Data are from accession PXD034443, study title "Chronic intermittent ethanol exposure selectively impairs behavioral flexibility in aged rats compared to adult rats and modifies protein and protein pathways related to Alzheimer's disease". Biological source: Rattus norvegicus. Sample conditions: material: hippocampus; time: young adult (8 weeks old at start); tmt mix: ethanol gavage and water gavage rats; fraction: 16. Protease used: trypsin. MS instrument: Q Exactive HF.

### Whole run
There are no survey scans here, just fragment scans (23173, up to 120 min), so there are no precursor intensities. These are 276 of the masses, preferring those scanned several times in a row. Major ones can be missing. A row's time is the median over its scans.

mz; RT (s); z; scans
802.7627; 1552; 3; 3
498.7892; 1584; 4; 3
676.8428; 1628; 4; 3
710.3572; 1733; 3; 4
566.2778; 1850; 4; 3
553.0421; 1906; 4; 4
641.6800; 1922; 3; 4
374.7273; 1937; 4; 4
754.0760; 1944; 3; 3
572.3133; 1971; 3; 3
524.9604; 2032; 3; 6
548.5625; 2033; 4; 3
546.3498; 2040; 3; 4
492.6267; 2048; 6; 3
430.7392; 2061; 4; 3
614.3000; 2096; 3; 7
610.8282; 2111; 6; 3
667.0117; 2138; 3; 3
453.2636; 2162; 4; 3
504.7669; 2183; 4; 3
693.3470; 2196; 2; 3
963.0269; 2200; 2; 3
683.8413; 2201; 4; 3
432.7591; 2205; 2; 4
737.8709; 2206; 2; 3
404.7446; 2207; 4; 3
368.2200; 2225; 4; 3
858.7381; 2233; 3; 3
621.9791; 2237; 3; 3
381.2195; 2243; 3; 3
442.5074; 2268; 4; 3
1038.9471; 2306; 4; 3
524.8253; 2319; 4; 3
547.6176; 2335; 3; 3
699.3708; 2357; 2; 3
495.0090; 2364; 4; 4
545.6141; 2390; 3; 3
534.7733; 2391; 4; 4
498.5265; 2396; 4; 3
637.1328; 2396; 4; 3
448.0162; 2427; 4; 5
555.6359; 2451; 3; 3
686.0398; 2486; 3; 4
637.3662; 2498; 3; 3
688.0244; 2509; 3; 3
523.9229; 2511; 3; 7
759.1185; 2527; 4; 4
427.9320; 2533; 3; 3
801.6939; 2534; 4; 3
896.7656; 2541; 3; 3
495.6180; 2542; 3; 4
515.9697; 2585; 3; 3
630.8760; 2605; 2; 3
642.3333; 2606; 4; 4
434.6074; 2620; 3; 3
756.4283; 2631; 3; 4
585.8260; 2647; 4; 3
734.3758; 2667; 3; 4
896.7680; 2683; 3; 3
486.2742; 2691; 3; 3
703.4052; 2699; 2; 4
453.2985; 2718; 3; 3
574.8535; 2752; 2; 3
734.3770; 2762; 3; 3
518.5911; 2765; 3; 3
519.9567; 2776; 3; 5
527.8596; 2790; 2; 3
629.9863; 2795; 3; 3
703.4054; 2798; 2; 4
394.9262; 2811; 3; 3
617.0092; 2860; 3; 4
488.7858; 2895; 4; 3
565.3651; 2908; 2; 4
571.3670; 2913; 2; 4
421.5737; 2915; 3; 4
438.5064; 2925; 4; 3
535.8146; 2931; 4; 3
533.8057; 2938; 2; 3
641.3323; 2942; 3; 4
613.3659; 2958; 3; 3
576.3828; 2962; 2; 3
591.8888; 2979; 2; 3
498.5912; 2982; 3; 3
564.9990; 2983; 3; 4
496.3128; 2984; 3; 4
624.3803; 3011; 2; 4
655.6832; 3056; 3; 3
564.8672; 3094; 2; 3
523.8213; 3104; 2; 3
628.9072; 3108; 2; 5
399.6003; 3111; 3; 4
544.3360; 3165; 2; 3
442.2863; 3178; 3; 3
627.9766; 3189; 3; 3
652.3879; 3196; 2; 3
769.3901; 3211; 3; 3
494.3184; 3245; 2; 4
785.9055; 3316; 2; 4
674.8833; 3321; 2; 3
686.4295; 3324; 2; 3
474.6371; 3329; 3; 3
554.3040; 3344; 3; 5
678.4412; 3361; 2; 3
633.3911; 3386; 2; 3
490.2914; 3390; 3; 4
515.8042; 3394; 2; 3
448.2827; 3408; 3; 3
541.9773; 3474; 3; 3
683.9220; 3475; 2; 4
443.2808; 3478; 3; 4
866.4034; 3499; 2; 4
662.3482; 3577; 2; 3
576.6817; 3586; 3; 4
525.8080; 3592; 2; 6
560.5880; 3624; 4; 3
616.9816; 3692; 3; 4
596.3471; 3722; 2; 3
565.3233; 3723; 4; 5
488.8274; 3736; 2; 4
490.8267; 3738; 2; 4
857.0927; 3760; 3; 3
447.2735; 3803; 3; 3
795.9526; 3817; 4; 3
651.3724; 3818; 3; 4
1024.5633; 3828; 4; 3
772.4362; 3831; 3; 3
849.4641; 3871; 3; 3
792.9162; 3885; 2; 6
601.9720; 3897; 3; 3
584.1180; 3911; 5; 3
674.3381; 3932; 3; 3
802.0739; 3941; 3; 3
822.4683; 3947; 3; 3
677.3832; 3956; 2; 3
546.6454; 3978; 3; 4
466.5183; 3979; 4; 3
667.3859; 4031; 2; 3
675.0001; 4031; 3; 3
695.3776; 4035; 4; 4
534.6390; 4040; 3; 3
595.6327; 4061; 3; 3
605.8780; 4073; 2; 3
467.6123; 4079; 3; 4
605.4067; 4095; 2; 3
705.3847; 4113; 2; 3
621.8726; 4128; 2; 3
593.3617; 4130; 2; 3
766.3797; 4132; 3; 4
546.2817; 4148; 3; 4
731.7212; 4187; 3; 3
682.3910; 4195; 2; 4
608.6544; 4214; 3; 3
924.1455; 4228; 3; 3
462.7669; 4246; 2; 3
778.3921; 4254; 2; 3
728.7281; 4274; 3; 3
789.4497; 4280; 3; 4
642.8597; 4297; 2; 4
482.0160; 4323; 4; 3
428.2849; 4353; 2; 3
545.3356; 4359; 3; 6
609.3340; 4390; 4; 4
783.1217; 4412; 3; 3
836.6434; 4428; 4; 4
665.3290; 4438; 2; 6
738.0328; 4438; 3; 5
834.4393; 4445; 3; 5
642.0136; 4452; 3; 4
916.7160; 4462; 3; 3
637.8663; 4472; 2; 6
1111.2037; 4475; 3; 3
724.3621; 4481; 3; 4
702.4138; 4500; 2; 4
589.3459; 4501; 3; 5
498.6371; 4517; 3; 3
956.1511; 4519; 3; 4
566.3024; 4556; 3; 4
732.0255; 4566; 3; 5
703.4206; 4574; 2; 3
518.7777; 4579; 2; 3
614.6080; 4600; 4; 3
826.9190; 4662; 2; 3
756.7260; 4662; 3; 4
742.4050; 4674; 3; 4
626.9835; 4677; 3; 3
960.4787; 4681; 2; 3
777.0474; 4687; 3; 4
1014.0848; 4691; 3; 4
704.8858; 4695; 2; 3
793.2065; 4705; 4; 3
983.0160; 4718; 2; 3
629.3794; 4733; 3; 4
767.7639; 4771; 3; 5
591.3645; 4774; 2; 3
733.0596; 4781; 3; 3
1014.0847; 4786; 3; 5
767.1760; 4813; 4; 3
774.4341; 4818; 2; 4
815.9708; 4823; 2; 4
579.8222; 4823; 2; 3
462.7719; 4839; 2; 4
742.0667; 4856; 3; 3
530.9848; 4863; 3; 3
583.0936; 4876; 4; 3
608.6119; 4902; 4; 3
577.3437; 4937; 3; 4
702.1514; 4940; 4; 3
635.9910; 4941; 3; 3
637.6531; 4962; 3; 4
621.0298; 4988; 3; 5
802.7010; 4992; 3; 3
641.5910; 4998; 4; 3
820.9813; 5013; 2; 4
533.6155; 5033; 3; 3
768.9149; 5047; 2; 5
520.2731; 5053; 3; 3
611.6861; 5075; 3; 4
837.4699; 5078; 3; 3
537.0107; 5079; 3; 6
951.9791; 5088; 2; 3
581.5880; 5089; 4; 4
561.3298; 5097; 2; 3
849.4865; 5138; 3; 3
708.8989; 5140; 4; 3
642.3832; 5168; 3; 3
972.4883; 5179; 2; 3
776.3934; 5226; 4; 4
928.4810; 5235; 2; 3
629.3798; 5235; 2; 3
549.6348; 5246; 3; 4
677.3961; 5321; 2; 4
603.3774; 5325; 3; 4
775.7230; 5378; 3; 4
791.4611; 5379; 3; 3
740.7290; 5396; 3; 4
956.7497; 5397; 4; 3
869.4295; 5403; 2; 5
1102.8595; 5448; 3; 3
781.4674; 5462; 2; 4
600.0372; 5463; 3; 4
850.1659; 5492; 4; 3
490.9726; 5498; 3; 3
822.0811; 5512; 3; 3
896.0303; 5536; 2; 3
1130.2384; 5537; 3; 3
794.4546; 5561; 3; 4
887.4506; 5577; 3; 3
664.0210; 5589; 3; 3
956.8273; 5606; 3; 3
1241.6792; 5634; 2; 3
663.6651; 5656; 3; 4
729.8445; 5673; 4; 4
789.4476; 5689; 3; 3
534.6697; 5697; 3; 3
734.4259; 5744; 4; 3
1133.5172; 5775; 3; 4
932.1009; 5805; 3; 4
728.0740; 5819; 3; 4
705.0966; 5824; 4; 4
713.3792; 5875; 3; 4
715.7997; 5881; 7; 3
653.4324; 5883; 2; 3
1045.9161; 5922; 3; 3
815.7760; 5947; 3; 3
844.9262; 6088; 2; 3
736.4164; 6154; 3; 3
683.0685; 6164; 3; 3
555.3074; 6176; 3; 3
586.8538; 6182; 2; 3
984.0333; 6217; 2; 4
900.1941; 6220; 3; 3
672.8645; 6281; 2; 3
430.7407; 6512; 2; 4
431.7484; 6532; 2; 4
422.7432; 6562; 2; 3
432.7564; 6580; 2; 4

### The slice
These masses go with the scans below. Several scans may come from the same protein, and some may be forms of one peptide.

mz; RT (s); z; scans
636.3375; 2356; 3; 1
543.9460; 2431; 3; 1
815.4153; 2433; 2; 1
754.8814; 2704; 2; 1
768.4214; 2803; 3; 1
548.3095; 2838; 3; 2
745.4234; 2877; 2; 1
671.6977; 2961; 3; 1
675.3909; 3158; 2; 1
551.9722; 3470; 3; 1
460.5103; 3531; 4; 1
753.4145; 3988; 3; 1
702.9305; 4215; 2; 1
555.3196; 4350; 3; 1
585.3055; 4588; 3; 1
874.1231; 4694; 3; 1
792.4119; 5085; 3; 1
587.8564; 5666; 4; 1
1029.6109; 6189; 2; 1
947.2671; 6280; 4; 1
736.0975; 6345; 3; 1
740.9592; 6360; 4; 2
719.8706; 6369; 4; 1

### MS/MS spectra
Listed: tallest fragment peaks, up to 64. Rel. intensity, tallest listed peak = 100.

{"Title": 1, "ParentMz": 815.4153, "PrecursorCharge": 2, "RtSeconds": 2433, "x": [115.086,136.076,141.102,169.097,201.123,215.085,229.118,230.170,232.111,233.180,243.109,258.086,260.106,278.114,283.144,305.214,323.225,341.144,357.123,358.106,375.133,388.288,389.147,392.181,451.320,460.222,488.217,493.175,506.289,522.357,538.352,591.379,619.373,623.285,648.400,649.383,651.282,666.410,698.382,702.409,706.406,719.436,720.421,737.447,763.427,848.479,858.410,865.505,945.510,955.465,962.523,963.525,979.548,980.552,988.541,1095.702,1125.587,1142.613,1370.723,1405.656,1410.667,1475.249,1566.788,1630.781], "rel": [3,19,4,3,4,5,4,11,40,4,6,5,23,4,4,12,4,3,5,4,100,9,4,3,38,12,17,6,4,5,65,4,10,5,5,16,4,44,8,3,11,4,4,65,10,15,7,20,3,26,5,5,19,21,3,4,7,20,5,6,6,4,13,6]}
Interpreted peaks: 451.320 (y1 +K(tmtpro)), 538.352 (y2 +S), 666.410 (y3 +Q), 737.447 (y4 +A), 865.505 (y5 +Q), 979.548 (y6 +N), 1142.613 (y7 +Y), 1370.723 (y9 +DL), 260.106 (b2 +C(cam)V), 375.133 (b3 +D), 488.217 (b4 +L), 651.282 (b5 +Y), 648.400 (y3-H2O), 649.383 (y3-NH3), 719.436 (y4-H2O), 720.421 (y4-NH3), 848.479 (y5-NH3), 962.523 (y6-NH3), 1125.587 (y7-NH3), 357.123 (b3-H2O), 232.111 (a2), 460.222 (a4), 623.285 (a5), 201.123 (internal DL-CO), 229.118 (internal DL), 243.109 (internal NQ), 278.114 (internal YN), 392.181 (internal DLY), 136.076 (immonium Y), 305.214 (tag ion), 963.525 (y6-NH3 isotope), 980.552 (y6 isotope)
Leading candidate: C(cam)VDLYNQAQSK(tmtpro)
Estimated confidence: very strong
Source protein: Growth arrest-specific protein 7 (Gas7, O55148)

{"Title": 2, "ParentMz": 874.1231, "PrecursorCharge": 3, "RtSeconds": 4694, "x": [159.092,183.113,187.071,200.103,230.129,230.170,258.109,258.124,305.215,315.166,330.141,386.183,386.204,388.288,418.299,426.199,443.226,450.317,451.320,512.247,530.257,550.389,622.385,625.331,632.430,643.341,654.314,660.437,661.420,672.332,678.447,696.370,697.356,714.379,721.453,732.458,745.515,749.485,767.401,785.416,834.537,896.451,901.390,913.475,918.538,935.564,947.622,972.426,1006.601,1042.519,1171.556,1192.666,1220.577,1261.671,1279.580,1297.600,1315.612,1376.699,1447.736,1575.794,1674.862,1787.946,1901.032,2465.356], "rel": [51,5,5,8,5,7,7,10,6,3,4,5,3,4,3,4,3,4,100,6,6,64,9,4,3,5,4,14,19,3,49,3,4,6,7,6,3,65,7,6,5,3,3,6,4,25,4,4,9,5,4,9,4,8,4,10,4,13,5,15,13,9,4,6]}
Interpreted peaks: 451.320 (y1 +K(tmtpro)), 550.389 (y2 +V), 678.447 (y3 +Q), 749.485 (y4 +A), 935.564 (y5 +W), 1006.601 (y6 +A), 1192.666 (y8 +GE), 443.226 (b4), 530.257 (b5 +S), 643.341 (b6 +L), 714.379 (b7 +A), 785.416 (b8 +A), 913.475 (b9 +Q), 1042.519 (b10 +E), 1171.556 (b11 +E), 1315.612 (b13 +GS), 660.437 (y3-H2O), 661.420 (y3-NH3), 732.458 (y4-NH3), 918.538 (y5-NH3), 183.113 (b2-H2O), 426.199 (b4-NH3), 512.247 (b5-H2O), 625.331 (b6-H2O), 696.370 (b7-H2O), 697.356 (b7-NH3), 767.401 (b8-H2O), 896.451 (b9-NH3), 1297.600 (b13-H2O), 187.071 (internal EG), 200.103 (internal AQ), 230.129 (internal AW-CO), 258.109 (internal QE), 258.124 (internal AW), 315.166 (internal NSL), 330.141 (internal SQN), 386.183 (internal WAQ), 386.204 (internal NSLA), 159.092 (immonium W), 305.215 (tag ion)
Leading candidate: LSQNSLAAQEEGSLGEAWAQVK(tmtpro)
Estimated confidence: very strong
Source protein: Growth arrest-specific protein 7 (Gas7, O55148)

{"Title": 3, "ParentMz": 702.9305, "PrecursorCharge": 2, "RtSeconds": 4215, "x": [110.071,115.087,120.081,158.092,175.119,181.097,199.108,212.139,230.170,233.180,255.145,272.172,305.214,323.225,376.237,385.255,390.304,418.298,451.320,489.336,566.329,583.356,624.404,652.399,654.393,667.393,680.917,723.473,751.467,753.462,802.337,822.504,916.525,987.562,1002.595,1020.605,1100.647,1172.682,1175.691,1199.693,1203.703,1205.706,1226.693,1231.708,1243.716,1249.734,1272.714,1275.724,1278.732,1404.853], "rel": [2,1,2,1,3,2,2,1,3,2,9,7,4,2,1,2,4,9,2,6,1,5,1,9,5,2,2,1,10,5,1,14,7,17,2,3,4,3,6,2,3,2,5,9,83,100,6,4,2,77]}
Interpreted peaks: 175.119 (y1 +R), 272.172 (y2 +P), 385.255 (y3 +I), 583.356 (y5 +PT), 654.393 (y6 +A), 753.462 (y7 +V), 916.525 (y8 +Y), 987.562 (y9 +A), 418.298 (b1 +(tmtpro)-L), 489.336 (b2 +A), 652.399 (b3 +Y), 751.467 (b4 +V), 822.504 (b5 +A), 1020.605 (b7 +PT), 158.092 (y1-NH3), 255.145 (y2-NH3), 566.329 (y5-NH3), 1002.595 (b7-H2O), 390.304 (a1), 624.404 (a3), 723.473 (a4), 1404.853 (p), 305.214 (tag ion)
Leading candidate: (tmtpro)-LAYVAPTIPR
Estimated confidence: very strong
Source protein: Protein phosphatase 1 regulatory subunit 12A (Ppp1r12a, Q10728)

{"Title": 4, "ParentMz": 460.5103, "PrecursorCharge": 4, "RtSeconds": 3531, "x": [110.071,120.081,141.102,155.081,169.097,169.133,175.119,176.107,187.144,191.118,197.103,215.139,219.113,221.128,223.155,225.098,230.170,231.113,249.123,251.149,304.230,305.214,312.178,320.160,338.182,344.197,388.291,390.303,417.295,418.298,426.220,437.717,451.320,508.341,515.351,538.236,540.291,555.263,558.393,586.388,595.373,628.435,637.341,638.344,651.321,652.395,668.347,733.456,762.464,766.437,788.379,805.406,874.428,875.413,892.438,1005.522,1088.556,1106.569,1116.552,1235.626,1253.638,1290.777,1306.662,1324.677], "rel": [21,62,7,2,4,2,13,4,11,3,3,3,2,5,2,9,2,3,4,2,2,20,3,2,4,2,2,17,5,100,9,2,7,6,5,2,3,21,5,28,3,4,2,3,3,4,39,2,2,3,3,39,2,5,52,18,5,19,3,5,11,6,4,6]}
Interpreted peaks: 175.119 (y1 +R), 312.178 (y2 +H), 426.220 (y3 +N), 555.263 (y4 +E), 668.347 (y5 +L), 805.406 (y6 +H), 892.438 (y7 +S), 1005.522 (y8 +L), 1106.569 (y9 +T), 1253.638 (y10 +F), 1324.677 (y11 +A), 418.298 (b1 +(tmtpro)-L), 515.351 (b2 +P), 586.388 (b3 +A), 733.456 (b4 +F), 538.236 (y4-NH3), 651.321 (y5-NH3), 788.379 (y6-NH3), 874.428 (y7-H2O), 875.413 (y7-NH3), 437.717 (y7-H2O 2+), 1088.556 (y9-H2O), 1235.626 (y10-H2O), 1306.662 (y11-H2O), 390.303 (a1), 558.393 (a3), 141.102 (internal PA-CO), 169.097 (internal PA), 187.144 (internal TL-CO), 191.118 (internal AF-CO), 197.103 (internal SH-CO), 215.139 (internal TL), 219.113 (internal AF), 221.128 (internal FT-CO), 223.155 (internal HL-CO), 225.098 (internal SH), 231.113 (internal FT-H2O), 249.123 (internal FT), 251.149 (internal HL), 320.160 (internal AFT), 338.182 (internal LSH), 110.071 (immonium H), 120.081 (immonium F), 305.214 (tag ion)
Leading candidate: (tmtpro)-LPAFTLSHLENHR
Estimated confidence: very strong
Source protein: BOS complex subunit NCLN (Ncln, Q5XIA1)

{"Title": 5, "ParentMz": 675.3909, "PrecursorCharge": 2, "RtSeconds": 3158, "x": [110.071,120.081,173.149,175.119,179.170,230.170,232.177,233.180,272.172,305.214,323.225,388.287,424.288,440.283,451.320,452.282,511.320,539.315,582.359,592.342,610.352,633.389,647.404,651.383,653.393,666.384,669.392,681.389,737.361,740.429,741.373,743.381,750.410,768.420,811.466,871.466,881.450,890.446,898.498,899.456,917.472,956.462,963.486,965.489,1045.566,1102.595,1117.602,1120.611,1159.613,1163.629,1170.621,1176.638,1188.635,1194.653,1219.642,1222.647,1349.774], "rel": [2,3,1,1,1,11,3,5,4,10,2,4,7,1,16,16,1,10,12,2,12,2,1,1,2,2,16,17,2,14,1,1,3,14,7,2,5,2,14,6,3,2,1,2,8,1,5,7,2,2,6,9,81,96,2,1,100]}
Interpreted peaks: 451.320 (y1 +K(tmtpro)), 582.359 (y2 +M), 669.392 (y3 +S), 740.429 (y4 +A), 811.466 (y5 +A), 898.498 (y6 +S), 452.282 (b1 +(tmtpro)-F), 539.315 (b2 +S), 610.352 (b3 +A), 681.389 (b4 +A), 768.420 (b5 +S), 899.456 (b6 +M), 651.383 (y3-H2O), 592.342 (b3-H2O), 750.410 (b5-H2O), 881.450 (b6-H2O), 424.288 (a1), 511.320 (a2), 653.393 (a4), 871.466 (a6), 666.384 (p-H2O 2+), 1349.774 (p), 120.081 (immonium F), 305.214 (tag ion)
Leading candidate: (tmtpro)-FSAASMK(tmtpro)
Estimated confidence: very strong
Source protein: Nischarin (Nisch, Q4G017)

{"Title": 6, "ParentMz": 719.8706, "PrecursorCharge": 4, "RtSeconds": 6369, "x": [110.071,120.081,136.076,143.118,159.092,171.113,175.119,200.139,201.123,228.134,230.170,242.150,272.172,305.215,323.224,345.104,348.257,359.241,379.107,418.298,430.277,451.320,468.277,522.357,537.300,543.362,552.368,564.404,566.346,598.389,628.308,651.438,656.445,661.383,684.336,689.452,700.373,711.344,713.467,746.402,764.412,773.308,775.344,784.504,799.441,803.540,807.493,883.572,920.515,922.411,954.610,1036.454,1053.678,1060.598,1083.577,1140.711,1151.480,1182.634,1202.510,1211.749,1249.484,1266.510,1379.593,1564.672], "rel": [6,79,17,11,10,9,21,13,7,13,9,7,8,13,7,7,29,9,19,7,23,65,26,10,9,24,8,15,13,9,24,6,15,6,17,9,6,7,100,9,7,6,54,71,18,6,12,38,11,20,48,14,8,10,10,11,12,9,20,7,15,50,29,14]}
Interpreted peaks: 175.119 (y1 +R), 359.241 (y3 +AL), 430.277 (y4 +A), 543.362 (y5 +L), 656.445 (y6 +I), 713.467 (y7 +G), 784.504 (y8 +A), 883.572 (y9 +V), 954.610 (y10 +A), 1053.678 (y11 +V), 1140.711 (y12 +S), 1211.749 (y13 +A), 468.277 (b1 +(tmtpro)-Y), 628.308 (b2 +C(cam)), 775.344 (b3 +M(ox)), 922.411 (b4 +F), 1036.454 (b5 +N), 1151.480 (b6 +D), 1266.510 (b7 +D), 1379.593 (b8 +I), 1564.672 (b10 +QG), 711.344 (b3-CH4SO), 1202.510 (b7-CH4SO), 1249.484 (b7-NH3), 143.118 (internal VA-CO), 171.113 (internal VA), 228.134 (internal VAG), 242.150 (internal IQ), 345.104 (internal NDD), 120.081 (immonium F), 136.076 (immonium Y), 305.215 (tag ion)
Leading candidate: (tmtpro)-YC(cam)M(ox)FNDDIQGTASVAVAGILAALR
Estimated confidence: very strong
Source protein: Malic enzyme (Me3, A0A0G2K4C6)

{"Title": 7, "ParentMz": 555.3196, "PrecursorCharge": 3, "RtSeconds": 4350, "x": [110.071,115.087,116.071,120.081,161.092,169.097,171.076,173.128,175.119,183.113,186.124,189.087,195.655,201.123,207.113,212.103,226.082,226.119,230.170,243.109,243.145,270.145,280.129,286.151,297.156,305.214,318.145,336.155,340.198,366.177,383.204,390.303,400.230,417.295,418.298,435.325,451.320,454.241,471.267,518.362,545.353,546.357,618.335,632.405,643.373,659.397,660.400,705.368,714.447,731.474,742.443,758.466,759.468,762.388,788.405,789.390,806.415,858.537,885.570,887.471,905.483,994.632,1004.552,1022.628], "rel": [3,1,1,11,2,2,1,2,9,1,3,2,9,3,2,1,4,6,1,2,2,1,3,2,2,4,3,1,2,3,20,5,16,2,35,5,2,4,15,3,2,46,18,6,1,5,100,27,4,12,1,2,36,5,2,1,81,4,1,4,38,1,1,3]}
Interpreted peaks: 175.119 (y1 +R), 400.230 (y3 +PQ), 471.267 (y4 +A), 618.335 (y5 +F), 705.368 (y6 +S), 806.415 (y7 +T), 905.483 (y8 +V), 1004.552 (y9 +V), 418.298 (b1 +(tmtpro)-I), 546.357 (b2 +Q), 660.400 (b3 +N), 759.468 (b4 +V), 858.537 (b5 +V), 286.151 (y2-NH3), 383.204 (y3-NH3), 454.241 (y4-NH3), 788.405 (y7-H2O), 789.390 (y7-NH3), 887.471 (y8-H2O), 643.373 (b3-NH3), 742.443 (b4-NH3), 390.303 (a1), 518.362 (a2), 632.405 (a3), 731.474 (a4), 161.092 (internal TS-CO), 169.097 (internal AP), 171.076 (internal TS-H2O), 173.128 (internal VT-CO), 183.113 (internal VT-H2O), 189.087 (internal TS), 201.123 (internal VT), 226.119 (internal PQ), 243.109 (internal QN), 297.156 (internal APQ), 318.145 (internal TSF-H2O), 336.155 (internal TSF), 120.081 (immonium F), 305.214 (tag ion)
Leading candidate: (tmtpro)-IQNVVTSFAPQR
Estimated confidence: very strong
Source protein: Laminin subunit beta-2 (Lamb2, P15800)

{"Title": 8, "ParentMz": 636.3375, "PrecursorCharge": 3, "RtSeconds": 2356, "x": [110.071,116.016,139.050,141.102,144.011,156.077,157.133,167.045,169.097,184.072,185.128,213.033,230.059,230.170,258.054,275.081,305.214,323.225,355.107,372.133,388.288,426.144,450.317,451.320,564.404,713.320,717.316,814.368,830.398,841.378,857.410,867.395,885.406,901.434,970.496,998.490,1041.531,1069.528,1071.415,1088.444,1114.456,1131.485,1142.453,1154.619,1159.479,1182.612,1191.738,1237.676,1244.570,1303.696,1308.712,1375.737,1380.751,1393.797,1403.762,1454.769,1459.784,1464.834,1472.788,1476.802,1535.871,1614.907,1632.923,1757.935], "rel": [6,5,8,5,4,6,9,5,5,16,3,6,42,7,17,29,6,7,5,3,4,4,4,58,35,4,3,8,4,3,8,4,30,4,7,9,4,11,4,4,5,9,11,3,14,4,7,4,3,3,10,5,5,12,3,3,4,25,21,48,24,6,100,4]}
Interpreted peaks: 451.320 (y1 +K(tmtpro)), 564.404 (y2 +L), 1191.738 (y8), 1393.797 (y10 +SD), 1464.834 (y11 +A), 1535.871 (y12 +A), 1632.923 (y13 +P), 275.081 (b2 +C(cam)N), 372.133 (b3 +P), 1088.444 (b10), 1159.479 (b11 +A), 1614.907 (y13-H2O), 258.054 (b2-NH3), 355.107 (b3-NH3), 426.144 (b4-NH3), 1071.415 (b10-NH3), 1142.453 (b11-NH3), 1131.485 (a11), 141.102 (internal PA-CO), 157.133 (internal AI-CO), 169.097 (internal PA), 185.128 (internal AI), 305.214 (tag ion)
Leading candidate: C(cam)NPAASDRDTAIALK(tmtpro)
Estimated confidence: very strong
Source protein: Plexin C1 (Plxnc1, A0A8I5ZKT8)

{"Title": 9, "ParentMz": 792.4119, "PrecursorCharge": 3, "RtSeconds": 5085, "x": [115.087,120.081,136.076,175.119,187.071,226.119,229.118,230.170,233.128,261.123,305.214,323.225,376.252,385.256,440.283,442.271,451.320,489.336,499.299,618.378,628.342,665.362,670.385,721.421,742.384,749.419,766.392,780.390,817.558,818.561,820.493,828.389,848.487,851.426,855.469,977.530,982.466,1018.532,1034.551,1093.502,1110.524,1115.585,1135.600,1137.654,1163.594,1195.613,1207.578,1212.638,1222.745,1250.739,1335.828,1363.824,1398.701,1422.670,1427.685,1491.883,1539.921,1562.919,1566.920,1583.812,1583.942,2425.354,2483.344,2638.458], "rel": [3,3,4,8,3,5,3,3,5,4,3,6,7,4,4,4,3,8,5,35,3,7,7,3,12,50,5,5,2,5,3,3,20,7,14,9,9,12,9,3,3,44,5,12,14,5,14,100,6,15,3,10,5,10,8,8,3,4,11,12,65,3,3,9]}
Interpreted peaks: 175.119 (y1 +R), 385.256 (y3 +PL), 499.299 (y4 +N), 628.342 (y5 +E), 742.384 (y6 +N), 855.469 (y7 +L), 1018.532 (y8 +Y), 1115.585 (y9 +P), 1212.638 (y10 +P), 1398.701 (y12 +GE), 376.252 (b1 +(tmtpro)-A), 489.336 (b2 +I), 618.378 (b3 +E), 749.419 (b4 +M), 848.487 (b5 +V), 977.530 (b6 +E), 1034.551 (b7 +G), 1163.594 (b8 +E), 1195.613 (y10-NH3), 721.421 (a4), 820.493 (a5), 1135.600 (a8), 187.071 (internal EG), 229.118 (internal VE), 233.128 (internal PY-CO), 261.123 (internal PY), 136.076 (immonium Y), 305.214 (tag ion)
Leading candidate: (tmtpro)-AIEMVEGEPPYLNENPLR
Estimated confidence: very strong
Source protein: Serine/threonine-protein kinase PAK 2 (Pak2, Q64303) (or a close relative)

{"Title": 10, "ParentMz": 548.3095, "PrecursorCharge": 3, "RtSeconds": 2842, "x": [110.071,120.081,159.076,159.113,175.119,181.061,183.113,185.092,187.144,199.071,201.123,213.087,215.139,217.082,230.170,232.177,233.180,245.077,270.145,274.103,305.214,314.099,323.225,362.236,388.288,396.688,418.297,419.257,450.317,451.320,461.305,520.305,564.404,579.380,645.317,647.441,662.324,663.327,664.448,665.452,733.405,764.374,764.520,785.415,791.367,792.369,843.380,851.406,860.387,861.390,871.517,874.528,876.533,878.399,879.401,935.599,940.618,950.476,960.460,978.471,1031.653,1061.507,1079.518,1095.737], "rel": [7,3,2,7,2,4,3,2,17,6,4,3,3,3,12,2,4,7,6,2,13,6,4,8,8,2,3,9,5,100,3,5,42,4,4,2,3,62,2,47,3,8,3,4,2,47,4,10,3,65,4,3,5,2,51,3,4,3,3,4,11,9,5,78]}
Interpreted peaks: 451.320 (y1 +K(tmtpro)), 564.404 (y2 +L), 665.452 (y3 +T), 764.520 (y4 +V), 362.236 (b1 +(tmtpro)-G), 419.257 (b2 +G), 663.327 (b4 +ED), 792.369 (b5 +E), 879.401 (b6 +S), 978.471 (b7 +V), 1079.518 (b8 +T), 647.441 (y3-H2O), 645.317 (b4-H2O), 861.390 (b6-H2O), 960.460 (b7-H2O), 1061.507 (b8-H2O), 520.305 (a3), 764.374 (a5), 851.406 (a6), 950.476 (a7), 183.113 (internal VT-H2O), 187.144 (internal TL-CO), 199.071 (internal ES-H2O), 201.123 (internal VT), 215.139 (internal TL), 217.082 (internal ES), 245.077 (internal ED), 305.214 (tag ion)
Leading candidate: (tmtpro)-GGEDESVTLK(tmtpro)
Estimated confidence: very strong
Source protein: Rho GTPase-activating protein 26 (Arhgap26, A0A8I6APL5)

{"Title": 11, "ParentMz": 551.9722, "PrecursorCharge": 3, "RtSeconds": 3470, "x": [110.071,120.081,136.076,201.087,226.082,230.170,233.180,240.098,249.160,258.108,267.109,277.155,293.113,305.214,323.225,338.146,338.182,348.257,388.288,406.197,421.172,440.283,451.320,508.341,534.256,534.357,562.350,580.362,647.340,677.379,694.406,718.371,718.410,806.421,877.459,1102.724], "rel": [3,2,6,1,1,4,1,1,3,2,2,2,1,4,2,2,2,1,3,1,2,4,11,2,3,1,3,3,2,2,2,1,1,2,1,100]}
Interpreted peaks: 451.320 (y1 +K(tmtpro)), 580.362 (y2 +E), 694.406 (y3 +N), 277.155 (b2 +LY), 406.197 (b3 +E), 534.256 (b4 +Q), 647.340 (b5 +I), 562.350 (y2-H2O), 677.379 (y3-NH3), 806.421 (y4-NH3), 877.459 (y5-NH3), 249.160 (a2), 421.172 (internal YEQ), 136.076 (immonium Y), 305.214 (tag ion)
Leading candidate: LYEQILAENEK(tmtpro)
Estimated confidence: very strong
Source protein: Protein phosphatase 1 regulatory subunit 12A (Ppp1r12a, Q10728)

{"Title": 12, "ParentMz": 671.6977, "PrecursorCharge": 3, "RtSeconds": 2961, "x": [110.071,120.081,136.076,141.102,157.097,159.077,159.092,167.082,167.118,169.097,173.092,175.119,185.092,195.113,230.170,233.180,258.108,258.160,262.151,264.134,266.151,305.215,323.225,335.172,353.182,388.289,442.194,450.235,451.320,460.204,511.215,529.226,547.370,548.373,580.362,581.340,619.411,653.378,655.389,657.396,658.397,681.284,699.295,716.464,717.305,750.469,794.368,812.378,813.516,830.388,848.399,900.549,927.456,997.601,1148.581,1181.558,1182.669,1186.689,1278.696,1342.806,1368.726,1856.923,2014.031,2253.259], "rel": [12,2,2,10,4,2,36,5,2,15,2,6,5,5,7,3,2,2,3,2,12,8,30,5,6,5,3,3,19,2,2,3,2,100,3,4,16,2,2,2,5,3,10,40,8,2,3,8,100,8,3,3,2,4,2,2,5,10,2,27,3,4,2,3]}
Interpreted peaks: 451.320 (y1 +K(tmtpro)), 548.373 (y2 +P), 619.411 (y3 +A), 716.464 (y4 +P), 813.516 (y5 +P), 900.549 (y6 +S), 997.601 (y7 +P), 173.092 (b2 +AT), 460.204 (b5 +GTE), 848.399 (b9), 442.194 (b5-H2O), 529.226 (b6-H2O), 717.305 (b8-H2O), 830.388 (b9-H2O), 141.102 (internal PA-CO), 157.097 (internal PS-CO), 159.077 (internal TG), 167.082 (internal PS-H2O), 167.118 (internal PP-CO), 169.097 (internal PA), 185.092 (internal PS), 195.113 (internal PP), 266.151 (internal PAP), 353.182 (internal PAPS), 450.235 (internal PAPSP), 305.215 (tag ion)
Leading candidate: ATGTESSTIPAPSPPAPK(tmtpro)
Estimated confidence: very strong
Source protein: CRACD like (Cracdl, A0A8I6AQQ3)

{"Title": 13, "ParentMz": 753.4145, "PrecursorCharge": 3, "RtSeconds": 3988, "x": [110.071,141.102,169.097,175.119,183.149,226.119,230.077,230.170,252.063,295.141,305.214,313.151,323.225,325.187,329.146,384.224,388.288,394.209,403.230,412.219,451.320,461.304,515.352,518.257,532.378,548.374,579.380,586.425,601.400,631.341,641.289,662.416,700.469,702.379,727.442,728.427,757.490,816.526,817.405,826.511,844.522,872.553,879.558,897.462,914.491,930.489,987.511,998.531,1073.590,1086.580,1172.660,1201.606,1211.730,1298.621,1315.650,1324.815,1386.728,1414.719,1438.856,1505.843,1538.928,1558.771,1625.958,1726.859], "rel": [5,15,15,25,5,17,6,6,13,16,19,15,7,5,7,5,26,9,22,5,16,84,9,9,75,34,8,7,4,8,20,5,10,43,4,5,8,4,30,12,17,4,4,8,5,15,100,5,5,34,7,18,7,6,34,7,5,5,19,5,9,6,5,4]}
Interpreted peaks: 175.119 (y1 +R), 403.230 (y3 +LD), 518.257 (y4 +D), 631.341 (y5 +L), 702.379 (y6 +A), 817.405 (y7 +D), 930.489 (y8 +L), 987.511 (y9 +G), 1086.580 (y10 +V), 1201.606 (y11 +D), 1315.650 (y12 +N), 1414.719 (y13 +V), 1558.771 (y15 +GS), 1726.859 (y17 +PA), 532.378 (b2 +VK(tmtpro)), 700.469 (b4 +PA), 757.490 (b5 +G), 844.522 (b6 +S), 1172.660 (b9 +VND), 1298.621 (y12-NH3), 515.352 (b2-NH3), 826.511 (b6-H2O), 816.526 (a6), 141.102 (internal PA-CO), 169.097 (internal PA), 226.119 (internal PAG), 230.077 (internal ND), 313.151 (internal PAGS), 329.146 (internal VND), 412.219 (internal PAGSV), 601.400 (internal K(tmtpro)PA), 305.214 (tag ion)
Leading candidate: VK(tmtpro)PAGSVNDVGLDALDLDR
Estimated confidence: very strong
Source protein: Ena/VASP-like protein (Evl, O08719)

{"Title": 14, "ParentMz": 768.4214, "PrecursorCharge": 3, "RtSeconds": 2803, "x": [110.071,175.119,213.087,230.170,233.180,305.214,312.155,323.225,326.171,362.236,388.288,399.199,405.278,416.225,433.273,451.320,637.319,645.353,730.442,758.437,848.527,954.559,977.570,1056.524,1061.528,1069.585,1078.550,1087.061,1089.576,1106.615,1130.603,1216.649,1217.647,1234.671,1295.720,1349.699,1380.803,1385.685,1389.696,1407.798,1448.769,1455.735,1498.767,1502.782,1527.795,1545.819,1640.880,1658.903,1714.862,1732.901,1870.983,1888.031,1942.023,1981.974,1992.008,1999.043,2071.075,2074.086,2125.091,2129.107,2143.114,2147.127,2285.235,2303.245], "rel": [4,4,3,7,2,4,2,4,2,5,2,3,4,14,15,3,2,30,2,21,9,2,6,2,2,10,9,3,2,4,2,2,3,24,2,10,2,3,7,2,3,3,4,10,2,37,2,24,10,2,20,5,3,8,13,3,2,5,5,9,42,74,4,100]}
Interpreted peaks: 175.119 (y1 +R), 416.225 (y4 +PGS), 848.527 (y5 +K(tmtpro)), 977.570 (y6 +E), 1106.615 (y7 +E), 1234.671 (y8 +Q), 1349.699 (y9 +N(deam)), 1448.769 (y10 +V), 1545.819 (y11 +P), 1658.903 (y12 +L), 1870.983 (y14 +PD), 1942.023 (y15 +A), 362.236 (b1 +(tmtpro)-G), 433.273 (b2 +A), 645.353 (b4 +PD), 758.437 (b5 +L), 954.559 (b7 +PV), 1069.585 (b8 +N(deam)), 1455.735 (b11 +QEE), 1888.031 (b12 +K(tmtpro)), 399.199 (y4-NH3), 1089.576 (y7-NH3), 1217.647 (y8-NH3), 1527.795 (y11-H2O), 1640.880 (y12-H2O), 405.278 (a2), 730.442 (a5), 2303.245 (p), 213.087 (internal PD), 312.155 (internal PVN(deam)), 326.171 (internal PDL), 637.319 (internal PDLPVN(deam)), 305.214 (tag ion)
Leading candidate: (tmtpro)-GAPDLPVN(deam)QEEK(tmtpro)PGSR
Estimated confidence: very strong
Source protein: CRACD like (Cracdl, A0A8I6AQQ3)

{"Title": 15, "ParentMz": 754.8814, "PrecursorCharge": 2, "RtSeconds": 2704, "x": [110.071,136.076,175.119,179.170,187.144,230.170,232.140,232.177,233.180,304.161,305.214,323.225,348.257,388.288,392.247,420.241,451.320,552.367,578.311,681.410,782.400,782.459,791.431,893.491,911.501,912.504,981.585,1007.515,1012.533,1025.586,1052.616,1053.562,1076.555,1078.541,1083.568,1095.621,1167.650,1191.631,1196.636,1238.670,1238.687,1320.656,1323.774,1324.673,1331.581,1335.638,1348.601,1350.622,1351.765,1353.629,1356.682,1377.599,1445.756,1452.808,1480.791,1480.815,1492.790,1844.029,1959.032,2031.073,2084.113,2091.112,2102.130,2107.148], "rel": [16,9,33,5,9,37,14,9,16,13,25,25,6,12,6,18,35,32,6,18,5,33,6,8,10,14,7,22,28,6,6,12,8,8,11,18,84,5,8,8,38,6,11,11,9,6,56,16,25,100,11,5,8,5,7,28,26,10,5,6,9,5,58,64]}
Interpreted peaks: 175.119 (y1 +R), 304.161 (y2 +E), 392.247 (b1 +(tmtpro)-S), 1076.555 (b7), 782.400 (b5-H2O), 136.076 (immonium Y), 305.214 (tag ion)
Leading candidate: (tmtpro)-SASYSYLEER
Estimated confidence: strong
Source protein: Protein phosphatase 1 regulatory subunit 12A (Ppp1r12a, Q10728)

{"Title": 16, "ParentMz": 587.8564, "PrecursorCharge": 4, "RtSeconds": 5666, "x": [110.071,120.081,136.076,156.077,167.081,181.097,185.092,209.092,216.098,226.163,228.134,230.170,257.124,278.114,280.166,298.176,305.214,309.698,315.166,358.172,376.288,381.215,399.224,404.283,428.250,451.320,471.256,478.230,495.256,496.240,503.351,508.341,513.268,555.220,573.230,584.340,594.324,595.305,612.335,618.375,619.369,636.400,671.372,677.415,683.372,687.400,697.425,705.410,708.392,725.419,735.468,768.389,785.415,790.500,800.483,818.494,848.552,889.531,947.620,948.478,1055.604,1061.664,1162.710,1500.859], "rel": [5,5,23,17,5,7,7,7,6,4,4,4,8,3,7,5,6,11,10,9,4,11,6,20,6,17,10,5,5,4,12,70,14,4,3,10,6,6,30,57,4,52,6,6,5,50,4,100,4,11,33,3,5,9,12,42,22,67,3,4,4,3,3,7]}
Interpreted peaks: 451.320 (y1 +K(tmtpro)), 226.163 (y1 2+), 508.341 (y2 +G), 636.400 (y3 +Q), 735.468 (y4 +V), 848.552 (y5 +L), 947.620 (y6 +V), 1061.664 (y7 +N), 1162.710 (y8 +T), 404.283 (b1 +(tmtpro)-V), 503.351 (b2 +V), 618.375 (b3 +D), 705.410 (b4 +S), 818.494 (b5 +L), 889.531 (b6 +A), 1500.859 (b12), 619.369 (y3-NH3), 687.400 (b4-H2O), 800.483 (b5-H2O), 1055.604 (b8-H2O), 376.288 (a1), 677.415 (a4), 790.500 (a5), 167.081 (internal PS-H2O), 185.092 (internal PS), 216.098 (internal TN), 228.134 (internal VQ), 280.166 (internal PSI-H2O), 298.176 (internal PSI), 315.166 (internal TNV), 399.224 (internal PSIT), 428.250 (internal ITNV), 513.268 (internal PSITN), 612.335 (internal PSITNV), 305.214 (tag ion)
Leading candidate: (tmtpro)-VVDSLAPSITNVLVQGK(tmtpro)
Estimated confidence: very strong
Source protein: Phosphorylase b kinase regulatory subunit (Phkb, Q5RKH5)

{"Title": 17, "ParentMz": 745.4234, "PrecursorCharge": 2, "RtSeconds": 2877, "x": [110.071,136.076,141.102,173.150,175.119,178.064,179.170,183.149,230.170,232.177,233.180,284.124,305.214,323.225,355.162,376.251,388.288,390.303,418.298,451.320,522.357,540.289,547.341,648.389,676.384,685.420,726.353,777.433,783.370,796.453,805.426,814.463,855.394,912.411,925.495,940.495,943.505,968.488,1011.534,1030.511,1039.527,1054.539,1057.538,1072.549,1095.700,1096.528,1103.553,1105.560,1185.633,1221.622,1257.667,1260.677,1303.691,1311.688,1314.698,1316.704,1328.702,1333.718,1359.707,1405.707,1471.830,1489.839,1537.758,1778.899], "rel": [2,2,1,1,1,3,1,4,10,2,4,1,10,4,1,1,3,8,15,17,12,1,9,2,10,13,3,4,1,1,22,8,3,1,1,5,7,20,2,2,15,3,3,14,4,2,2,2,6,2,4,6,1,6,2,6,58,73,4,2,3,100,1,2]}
Interpreted peaks: 451.320 (y1 +K(tmtpro)), 522.357 (y2 +A), 685.420 (y3 +Y), 814.463 (y4 +E), 943.505 (y5 +E), 1072.549 (y6 +E), 418.298 (b1 +(tmtpro)-I), 547.341 (b2 +E), 676.384 (b3 +E), 805.426 (b4 +E), 968.488 (b5 +Y), 1039.527 (b6 +A), 796.453 (y4-H2O), 925.495 (y5-H2O), 1054.539 (y6-H2O), 390.303 (a1), 648.389 (a3), 777.433 (a4), 940.495 (a5), 1011.534 (a6), 1489.839 (p), 136.076 (immonium Y), 305.214 (tag ion)
Leading candidate: (tmtpro)-IEEEYAK(tmtpro)
Estimated confidence: strong
Competing matches: (tmtpro)-LEEEYAK(tmtpro) (very weak)
These differ only by I and L, which have the same mass.
Source protein: Growth arrest-specific protein 7 (Gas7, O55148)

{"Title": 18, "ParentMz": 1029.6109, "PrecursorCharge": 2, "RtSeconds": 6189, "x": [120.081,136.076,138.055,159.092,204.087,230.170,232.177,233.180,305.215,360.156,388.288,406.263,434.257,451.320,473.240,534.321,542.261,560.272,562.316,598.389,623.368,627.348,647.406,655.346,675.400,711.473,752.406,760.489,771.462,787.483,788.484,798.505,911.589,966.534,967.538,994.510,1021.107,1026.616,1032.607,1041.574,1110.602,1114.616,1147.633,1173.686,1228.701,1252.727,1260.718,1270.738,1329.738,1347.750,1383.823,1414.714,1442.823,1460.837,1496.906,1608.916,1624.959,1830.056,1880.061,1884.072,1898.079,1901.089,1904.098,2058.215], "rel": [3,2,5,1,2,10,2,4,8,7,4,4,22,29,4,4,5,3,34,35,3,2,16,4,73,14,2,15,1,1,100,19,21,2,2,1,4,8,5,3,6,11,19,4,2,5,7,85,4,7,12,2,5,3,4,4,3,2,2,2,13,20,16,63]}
Interpreted peaks: 451.320 (y1 +K(tmtpro)), 598.389 (y2 +F), 711.473 (y3 +I), 798.505 (y4 +S), 911.589 (y5 +L), 1026.616 (y6 +D), 1173.686 (y7 +F), 1270.738 (y8 +P), 1383.823 (y9 +L), 1496.906 (y10 +L), 1624.959 (y11 +Q), 434.257 (b1 +(tmtpro)-E), 562.316 (b2 +Q), 675.400 (b3 +L), 788.484 (b4 +L), 1032.607 (b6 +PF), 1147.633 (b7 +D), 1260.718 (b8 +L), 1347.750 (b9 +S), 1460.837 (b10 +I), 1252.727 (y8-H2O), 771.462 (b4-NH3), 1329.738 (b9-H2O), 1442.823 (b10-H2O), 406.263 (a1), 534.321 (a2), 647.406 (a3), 760.489 (a4), 1021.107 (p-NH3 2+), 2058.215 (p), 360.156 (internal PFD), 473.240 (internal LPFD), 560.272 (internal PFDLS), 120.081 (immonium F), 305.215 (tag ion)
Leading candidate: (tmtpro)-EQLLPFDLSIFK(tmtpro)
Estimated confidence: very strong
Source protein: Nischarin (Nisch, Q4G017)

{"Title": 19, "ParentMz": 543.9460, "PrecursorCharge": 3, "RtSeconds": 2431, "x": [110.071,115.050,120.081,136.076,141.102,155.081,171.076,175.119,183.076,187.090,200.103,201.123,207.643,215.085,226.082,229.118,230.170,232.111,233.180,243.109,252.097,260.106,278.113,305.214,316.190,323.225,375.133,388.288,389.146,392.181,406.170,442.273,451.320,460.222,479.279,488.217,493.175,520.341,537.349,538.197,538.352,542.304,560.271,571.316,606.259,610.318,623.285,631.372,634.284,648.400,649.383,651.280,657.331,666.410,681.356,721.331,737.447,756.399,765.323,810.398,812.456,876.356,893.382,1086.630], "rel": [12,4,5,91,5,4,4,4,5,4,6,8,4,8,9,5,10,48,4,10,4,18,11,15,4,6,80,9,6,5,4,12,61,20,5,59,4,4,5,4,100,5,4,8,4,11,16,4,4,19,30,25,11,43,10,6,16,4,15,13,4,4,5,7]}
Same neutral mass as scan 1, at another charge and at about the same time. Recurring here: that scan's b2, b3, b4, b5, y1, y2, y3 and y4.
Interpreted peaks: 451.320 (y1 +K(tmtpro)), 538.352 (y2 +S), 666.410 (y3 +Q), 737.447 (y4 +A), 260.106 (b2 +C(cam)V), 375.133 (b3 +D), 488.217 (b4 +L), 651.280 (b5 +Y), 765.323 (b6 +N), 893.382 (b7 +Q), 520.341 (y2-H2O), 648.400 (y3-H2O), 649.383 (y3-NH3), 876.356 (b7-NH3), 232.111 (a2), 460.222 (a4), 623.285 (a5), 200.103 (internal QA), 201.123 (internal DL-CO), 229.118 (internal DL), 243.109 (internal NQ), 278.113 (internal YN), 392.181 (internal DLY), 406.170 (internal YNQ), 136.076 (immonium Y), 305.214 (tag ion)
Leading candidate: C(cam)VDLYNQAQSK(tmtpro)
Estimated confidence: very strong
Source protein: Growth arrest-specific protein 7 (Gas7, O55148)

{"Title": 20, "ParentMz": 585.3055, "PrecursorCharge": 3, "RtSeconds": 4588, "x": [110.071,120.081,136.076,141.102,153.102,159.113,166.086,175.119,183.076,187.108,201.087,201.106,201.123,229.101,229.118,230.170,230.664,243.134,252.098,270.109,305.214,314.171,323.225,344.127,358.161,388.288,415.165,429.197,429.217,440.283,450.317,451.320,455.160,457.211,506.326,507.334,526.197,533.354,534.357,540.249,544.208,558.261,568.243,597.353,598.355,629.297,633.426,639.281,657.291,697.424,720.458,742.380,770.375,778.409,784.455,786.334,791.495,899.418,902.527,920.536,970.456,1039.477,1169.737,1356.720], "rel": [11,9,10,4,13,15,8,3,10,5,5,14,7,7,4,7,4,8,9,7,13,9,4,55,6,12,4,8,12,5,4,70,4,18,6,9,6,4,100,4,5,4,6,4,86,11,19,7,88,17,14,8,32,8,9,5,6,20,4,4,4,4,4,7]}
Interpreted peaks: -
Leading candidate: none found

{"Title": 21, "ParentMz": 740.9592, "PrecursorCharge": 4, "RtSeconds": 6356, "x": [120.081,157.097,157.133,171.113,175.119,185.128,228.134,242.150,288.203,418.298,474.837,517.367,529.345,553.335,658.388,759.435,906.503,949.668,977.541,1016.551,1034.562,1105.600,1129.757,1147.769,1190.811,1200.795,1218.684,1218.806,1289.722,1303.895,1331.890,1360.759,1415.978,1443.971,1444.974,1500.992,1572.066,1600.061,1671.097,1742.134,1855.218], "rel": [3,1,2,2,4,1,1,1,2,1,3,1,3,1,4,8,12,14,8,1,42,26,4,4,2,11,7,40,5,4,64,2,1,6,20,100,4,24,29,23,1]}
Interpreted peaks: 175.119 (y1 +R), 288.203 (y2 +L), 529.345 (y4 +QI), 658.388 (y5 +E), 759.435 (y6 +T), 906.503 (y7 +F), 977.541 (y8 +A), 1034.562 (y9 +G), 1105.600 (y10 +A), 1218.684 (y11 +I), 1289.722 (y12 +A), 1360.759 (y13 +A), 418.298 (b1 +(tmtpro)-L), 517.367 (b2 +V), 949.668 (b3 +K(tmtpro)), 1147.769 (b5 +PT), 1218.806 (b6 +A), 1331.890 (b7 +I), 1444.974 (b8 +I), 1016.551 (y9-H2O), 1129.757 (b5-H2O), 1200.795 (b6-H2O), 1190.811 (a6), 1303.895 (a7), 157.097 (internal GV), 157.133 (internal AI-CO), 171.113 (internal IG), 185.128 (internal AI), 228.134 (internal GVA), 242.150 (internal QI), 553.335 (internal PTAIIG), 120.081 (immonium F)
Leading candidate: (tmtpro)-LVK(tmtpro)PTAIIGVAAIAGAFTEQILR
Estimated confidence: very strong
Source protein: Malic enzyme (Me3, A0A0G2K4C6)

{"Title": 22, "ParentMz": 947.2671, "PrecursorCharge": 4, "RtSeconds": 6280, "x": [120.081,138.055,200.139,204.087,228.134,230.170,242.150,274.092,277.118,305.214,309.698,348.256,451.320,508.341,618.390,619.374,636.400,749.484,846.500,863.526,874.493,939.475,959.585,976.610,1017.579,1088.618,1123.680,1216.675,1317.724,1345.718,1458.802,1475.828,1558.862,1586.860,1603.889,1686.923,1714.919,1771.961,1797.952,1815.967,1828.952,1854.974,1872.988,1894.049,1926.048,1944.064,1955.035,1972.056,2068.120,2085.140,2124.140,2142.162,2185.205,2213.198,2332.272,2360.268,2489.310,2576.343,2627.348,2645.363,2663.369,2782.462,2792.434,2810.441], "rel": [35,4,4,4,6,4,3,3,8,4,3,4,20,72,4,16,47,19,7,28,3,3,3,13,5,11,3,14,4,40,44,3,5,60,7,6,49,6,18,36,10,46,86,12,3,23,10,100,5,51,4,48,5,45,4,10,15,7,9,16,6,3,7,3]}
Interpreted peaks: 451.320 (y1 +K(tmtpro)), 508.341 (y2 +G), 636.400 (y3 +Q), 749.484 (y4 +L), 863.526 (y5 +N), 976.610 (y6 +L), 1123.680 (y7 +F), 1017.579 (b5), 1088.618 (b6 +A), 1216.675 (b7 +Q), 1345.718 (b8 +E), 1458.802 (b9 +L), 1586.860 (b10 +Q), 1714.919 (b11 +Q), 1815.967 (b12 +T), 1872.988 (b13 +G), 1972.056 (b14 +V), 2085.140 (b15 +L), 2142.162 (b16 +G), 2213.198 (b17 +A), 2360.268 (b18 +F), 2489.310 (b19 +E), 2576.343 (b20 +S), 2663.369 (b21 +S), 2810.441 (b22 +F), 618.390 (y3-H2O), 619.374 (y3-NH3), 846.500 (y5-NH3), 959.585 (y6-NH3), 1797.952 (b12-H2O), 1854.974 (b13-H2O), 1955.035 (b14-NH3), 2068.120 (b15-NH3), 2124.140 (b16-H2O), 2645.363 (b21-H2O), 2792.434 (b22-H2O), 1317.724 (a8), 1558.862 (a10), 1686.923 (a11), 1944.064 (a14), 2185.205 (a17), 2332.272 (a18), 2782.462 (a22), 200.139 (internal LN-CO), 228.134 (internal LN), 242.150 (internal LQ), 277.118 (internal FE), 120.081 (immonium F), 305.214 (tag ion)
Leading candidate: (tmtpro)-RLEQWAQELQQTGVLGAFESSFLNLQGK(tmtpro)
Estimated confidence: very strong
Source protein: Laminin subunit beta-2 (Lamb2, P15800)

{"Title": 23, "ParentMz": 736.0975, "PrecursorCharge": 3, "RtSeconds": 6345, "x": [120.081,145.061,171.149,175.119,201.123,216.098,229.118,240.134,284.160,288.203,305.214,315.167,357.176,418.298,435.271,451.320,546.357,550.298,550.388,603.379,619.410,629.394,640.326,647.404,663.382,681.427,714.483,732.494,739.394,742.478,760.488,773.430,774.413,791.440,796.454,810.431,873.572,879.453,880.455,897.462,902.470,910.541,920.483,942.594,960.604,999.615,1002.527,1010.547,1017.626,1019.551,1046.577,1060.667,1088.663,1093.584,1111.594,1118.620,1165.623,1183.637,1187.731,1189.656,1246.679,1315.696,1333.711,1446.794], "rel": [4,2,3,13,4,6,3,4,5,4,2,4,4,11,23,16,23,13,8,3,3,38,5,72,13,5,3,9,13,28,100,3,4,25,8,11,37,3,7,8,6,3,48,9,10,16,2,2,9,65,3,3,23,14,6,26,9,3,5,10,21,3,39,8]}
Interpreted peaks: 175.119 (y1 +R), 288.203 (y2 +L), 435.271 (y3 +F), 550.298 (y4 +D), 663.382 (y5 +L), 791.440 (y6 +Q), 920.483 (y7 +E), 1019.551 (y8 +V), 1118.620 (y9 +V), 1189.656 (y10 +A), 1246.679 (y11 +G), 1333.711 (y12 +S), 1446.794 (y13 +I), 418.298 (b1 +(tmtpro)-L), 546.357 (b2 +Q), 647.404 (b3 +T), 760.488 (b4 +L), 873.572 (b5 +I), 960.604 (b6 +S), 1017.626 (b7 +G), 1088.663 (b8 +A), 1187.731 (b9 +V), 773.430 (y6-H2O), 774.413 (y6-NH3), 902.470 (y7-H2O), 1002.527 (y8-NH3), 1315.696 (y12-H2O), 629.394 (b3-H2O), 742.478 (b4-H2O), 942.594 (b6-H2O), 999.615 (b7-H2O), 619.410 (a3), 732.494 (a4), 1060.667 (a8), 145.061 (internal SG), 201.123 (internal IS), 216.098 (internal SGA), 229.118 (internal VE), 315.167 (internal SGAV), 357.176 (internal VEQ), 120.081 (immonium F), 305.214 (tag ion)
Leading candidate: (tmtpro)-LQTLISGAVVEQLDFLR
Estimated confidence: very strong
Source protein: Phosphorylase b kinase regulatory subunit (Phkb, Q5RKH5)

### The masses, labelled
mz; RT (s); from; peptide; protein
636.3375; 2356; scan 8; C(cam)NPAASDRDTAIALK(tmtpro); Plxnc1
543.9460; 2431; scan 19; C(cam)VDLYNQAQSK(tmtpro); Gas7
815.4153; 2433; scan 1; C(cam)VDLYNQAQSK(tmtpro); Gas7
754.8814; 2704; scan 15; (tmtpro)-SASYSYLEER; Ppp1r12a
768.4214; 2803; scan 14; (tmtpro)-GAPDLPVN(deam)QEEK(tmtpro)PGSR; Cracdl
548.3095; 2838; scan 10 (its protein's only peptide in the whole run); (tmtpro)-GGEDESVTLK(tmtpro); Arhgap26 (rests on one peptide)
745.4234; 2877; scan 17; (tmtpro)-IEEEYAK(tmtpro); Gas7
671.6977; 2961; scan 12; ATGTESSTIPAPSPPAPK(tmtpro); Cracdl
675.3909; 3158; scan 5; (tmtpro)-FSAASMK(tmtpro); Nisch
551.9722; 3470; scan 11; LYEQILAENEK(tmtpro); Ppp1r12a
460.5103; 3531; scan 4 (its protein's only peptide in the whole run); (tmtpro)-LPAFTLSHLENHR; Ncln (rests on one peptide)
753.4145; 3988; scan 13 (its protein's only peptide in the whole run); VK(tmtpro)PAGSVNDVGLDALDLDR; Evl (rests on one peptide)
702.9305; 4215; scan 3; (tmtpro)-LAYVAPTIPR; Ppp1r12a
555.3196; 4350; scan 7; (tmtpro)-IQNVVTSFAPQR; Lamb2
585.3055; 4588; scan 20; unassigned; -
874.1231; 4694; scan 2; LSQNSLAAQEEGSLGEAWAQVK(tmtpro); Gas7
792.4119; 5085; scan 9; (tmtpro)-AIEMVEGEPPYLNENPLR; Pak2 (or a close relative)
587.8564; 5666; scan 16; (tmtpro)-VVDSLAPSITNVLVQGK(tmtpro); Phkb
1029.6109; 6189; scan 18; (tmtpro)-EQLLPFDLSIFK(tmtpro); Nisch
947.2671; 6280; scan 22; (tmtpro)-RLEQWAQELQQTGVLGAFESSFLNLQGK(tmtpro); Lamb2
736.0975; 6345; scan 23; (tmtpro)-LQTLISGAVVEQLDFLR; Phkb
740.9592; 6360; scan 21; (tmtpro)-LVK(tmtpro)PTAIIGVAAIAGAFTEQILR; Me3
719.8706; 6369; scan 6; (tmtpro)-YC(cam)M(ox)FNDDIQGTASVAVAGILAALR; Me3

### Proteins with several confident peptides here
- Scans 1, 2, 17 and 19: 3 peptides of Growth arrest-specific protein 7 (Gas7, O55148). These scans cover residues 192-198, 203-224 and 332-342 of its 422 residues.
- Scans 3, 11 and 15: 3 peptides of Protein phosphatase 1 regulatory subunit 12A (Ppp1r12a, Q10728). These scans cover residues 494-503, 910-919 and 937-947 of its 1032 residues.
- Scans 5 and 18: 2 peptides of Nischarin (Nisch, Q4G017). These scans cover residues 207-218 and 250-256 of its 1502 residues.
- Scans 6 and 21: 2 peptides of Malic enzyme (Me3, A0A0G2K4C6). These scans cover residues 352-375 and 459-481 of its 658 residues.
- Scans 7 and 22: 2 peptides of Laminin subunit beta-2 (Lamb2, P15800). These scans cover residues 111-122 and 1213-1240 of its 1801 residues.
- Scans 12 and 14: 2 peptides of CRACD like (Cracdl, A0A8I6AQQ3). These scans cover residues 684-701 and 1033-1048 of its 1160 residues.
- Scans 16 and 23: 2 peptides of Phosphorylase b kinase regulatory subunit (Phkb, Q5RKH5). These scans cover residues 656-672 and 792-808 of its 1100 residues.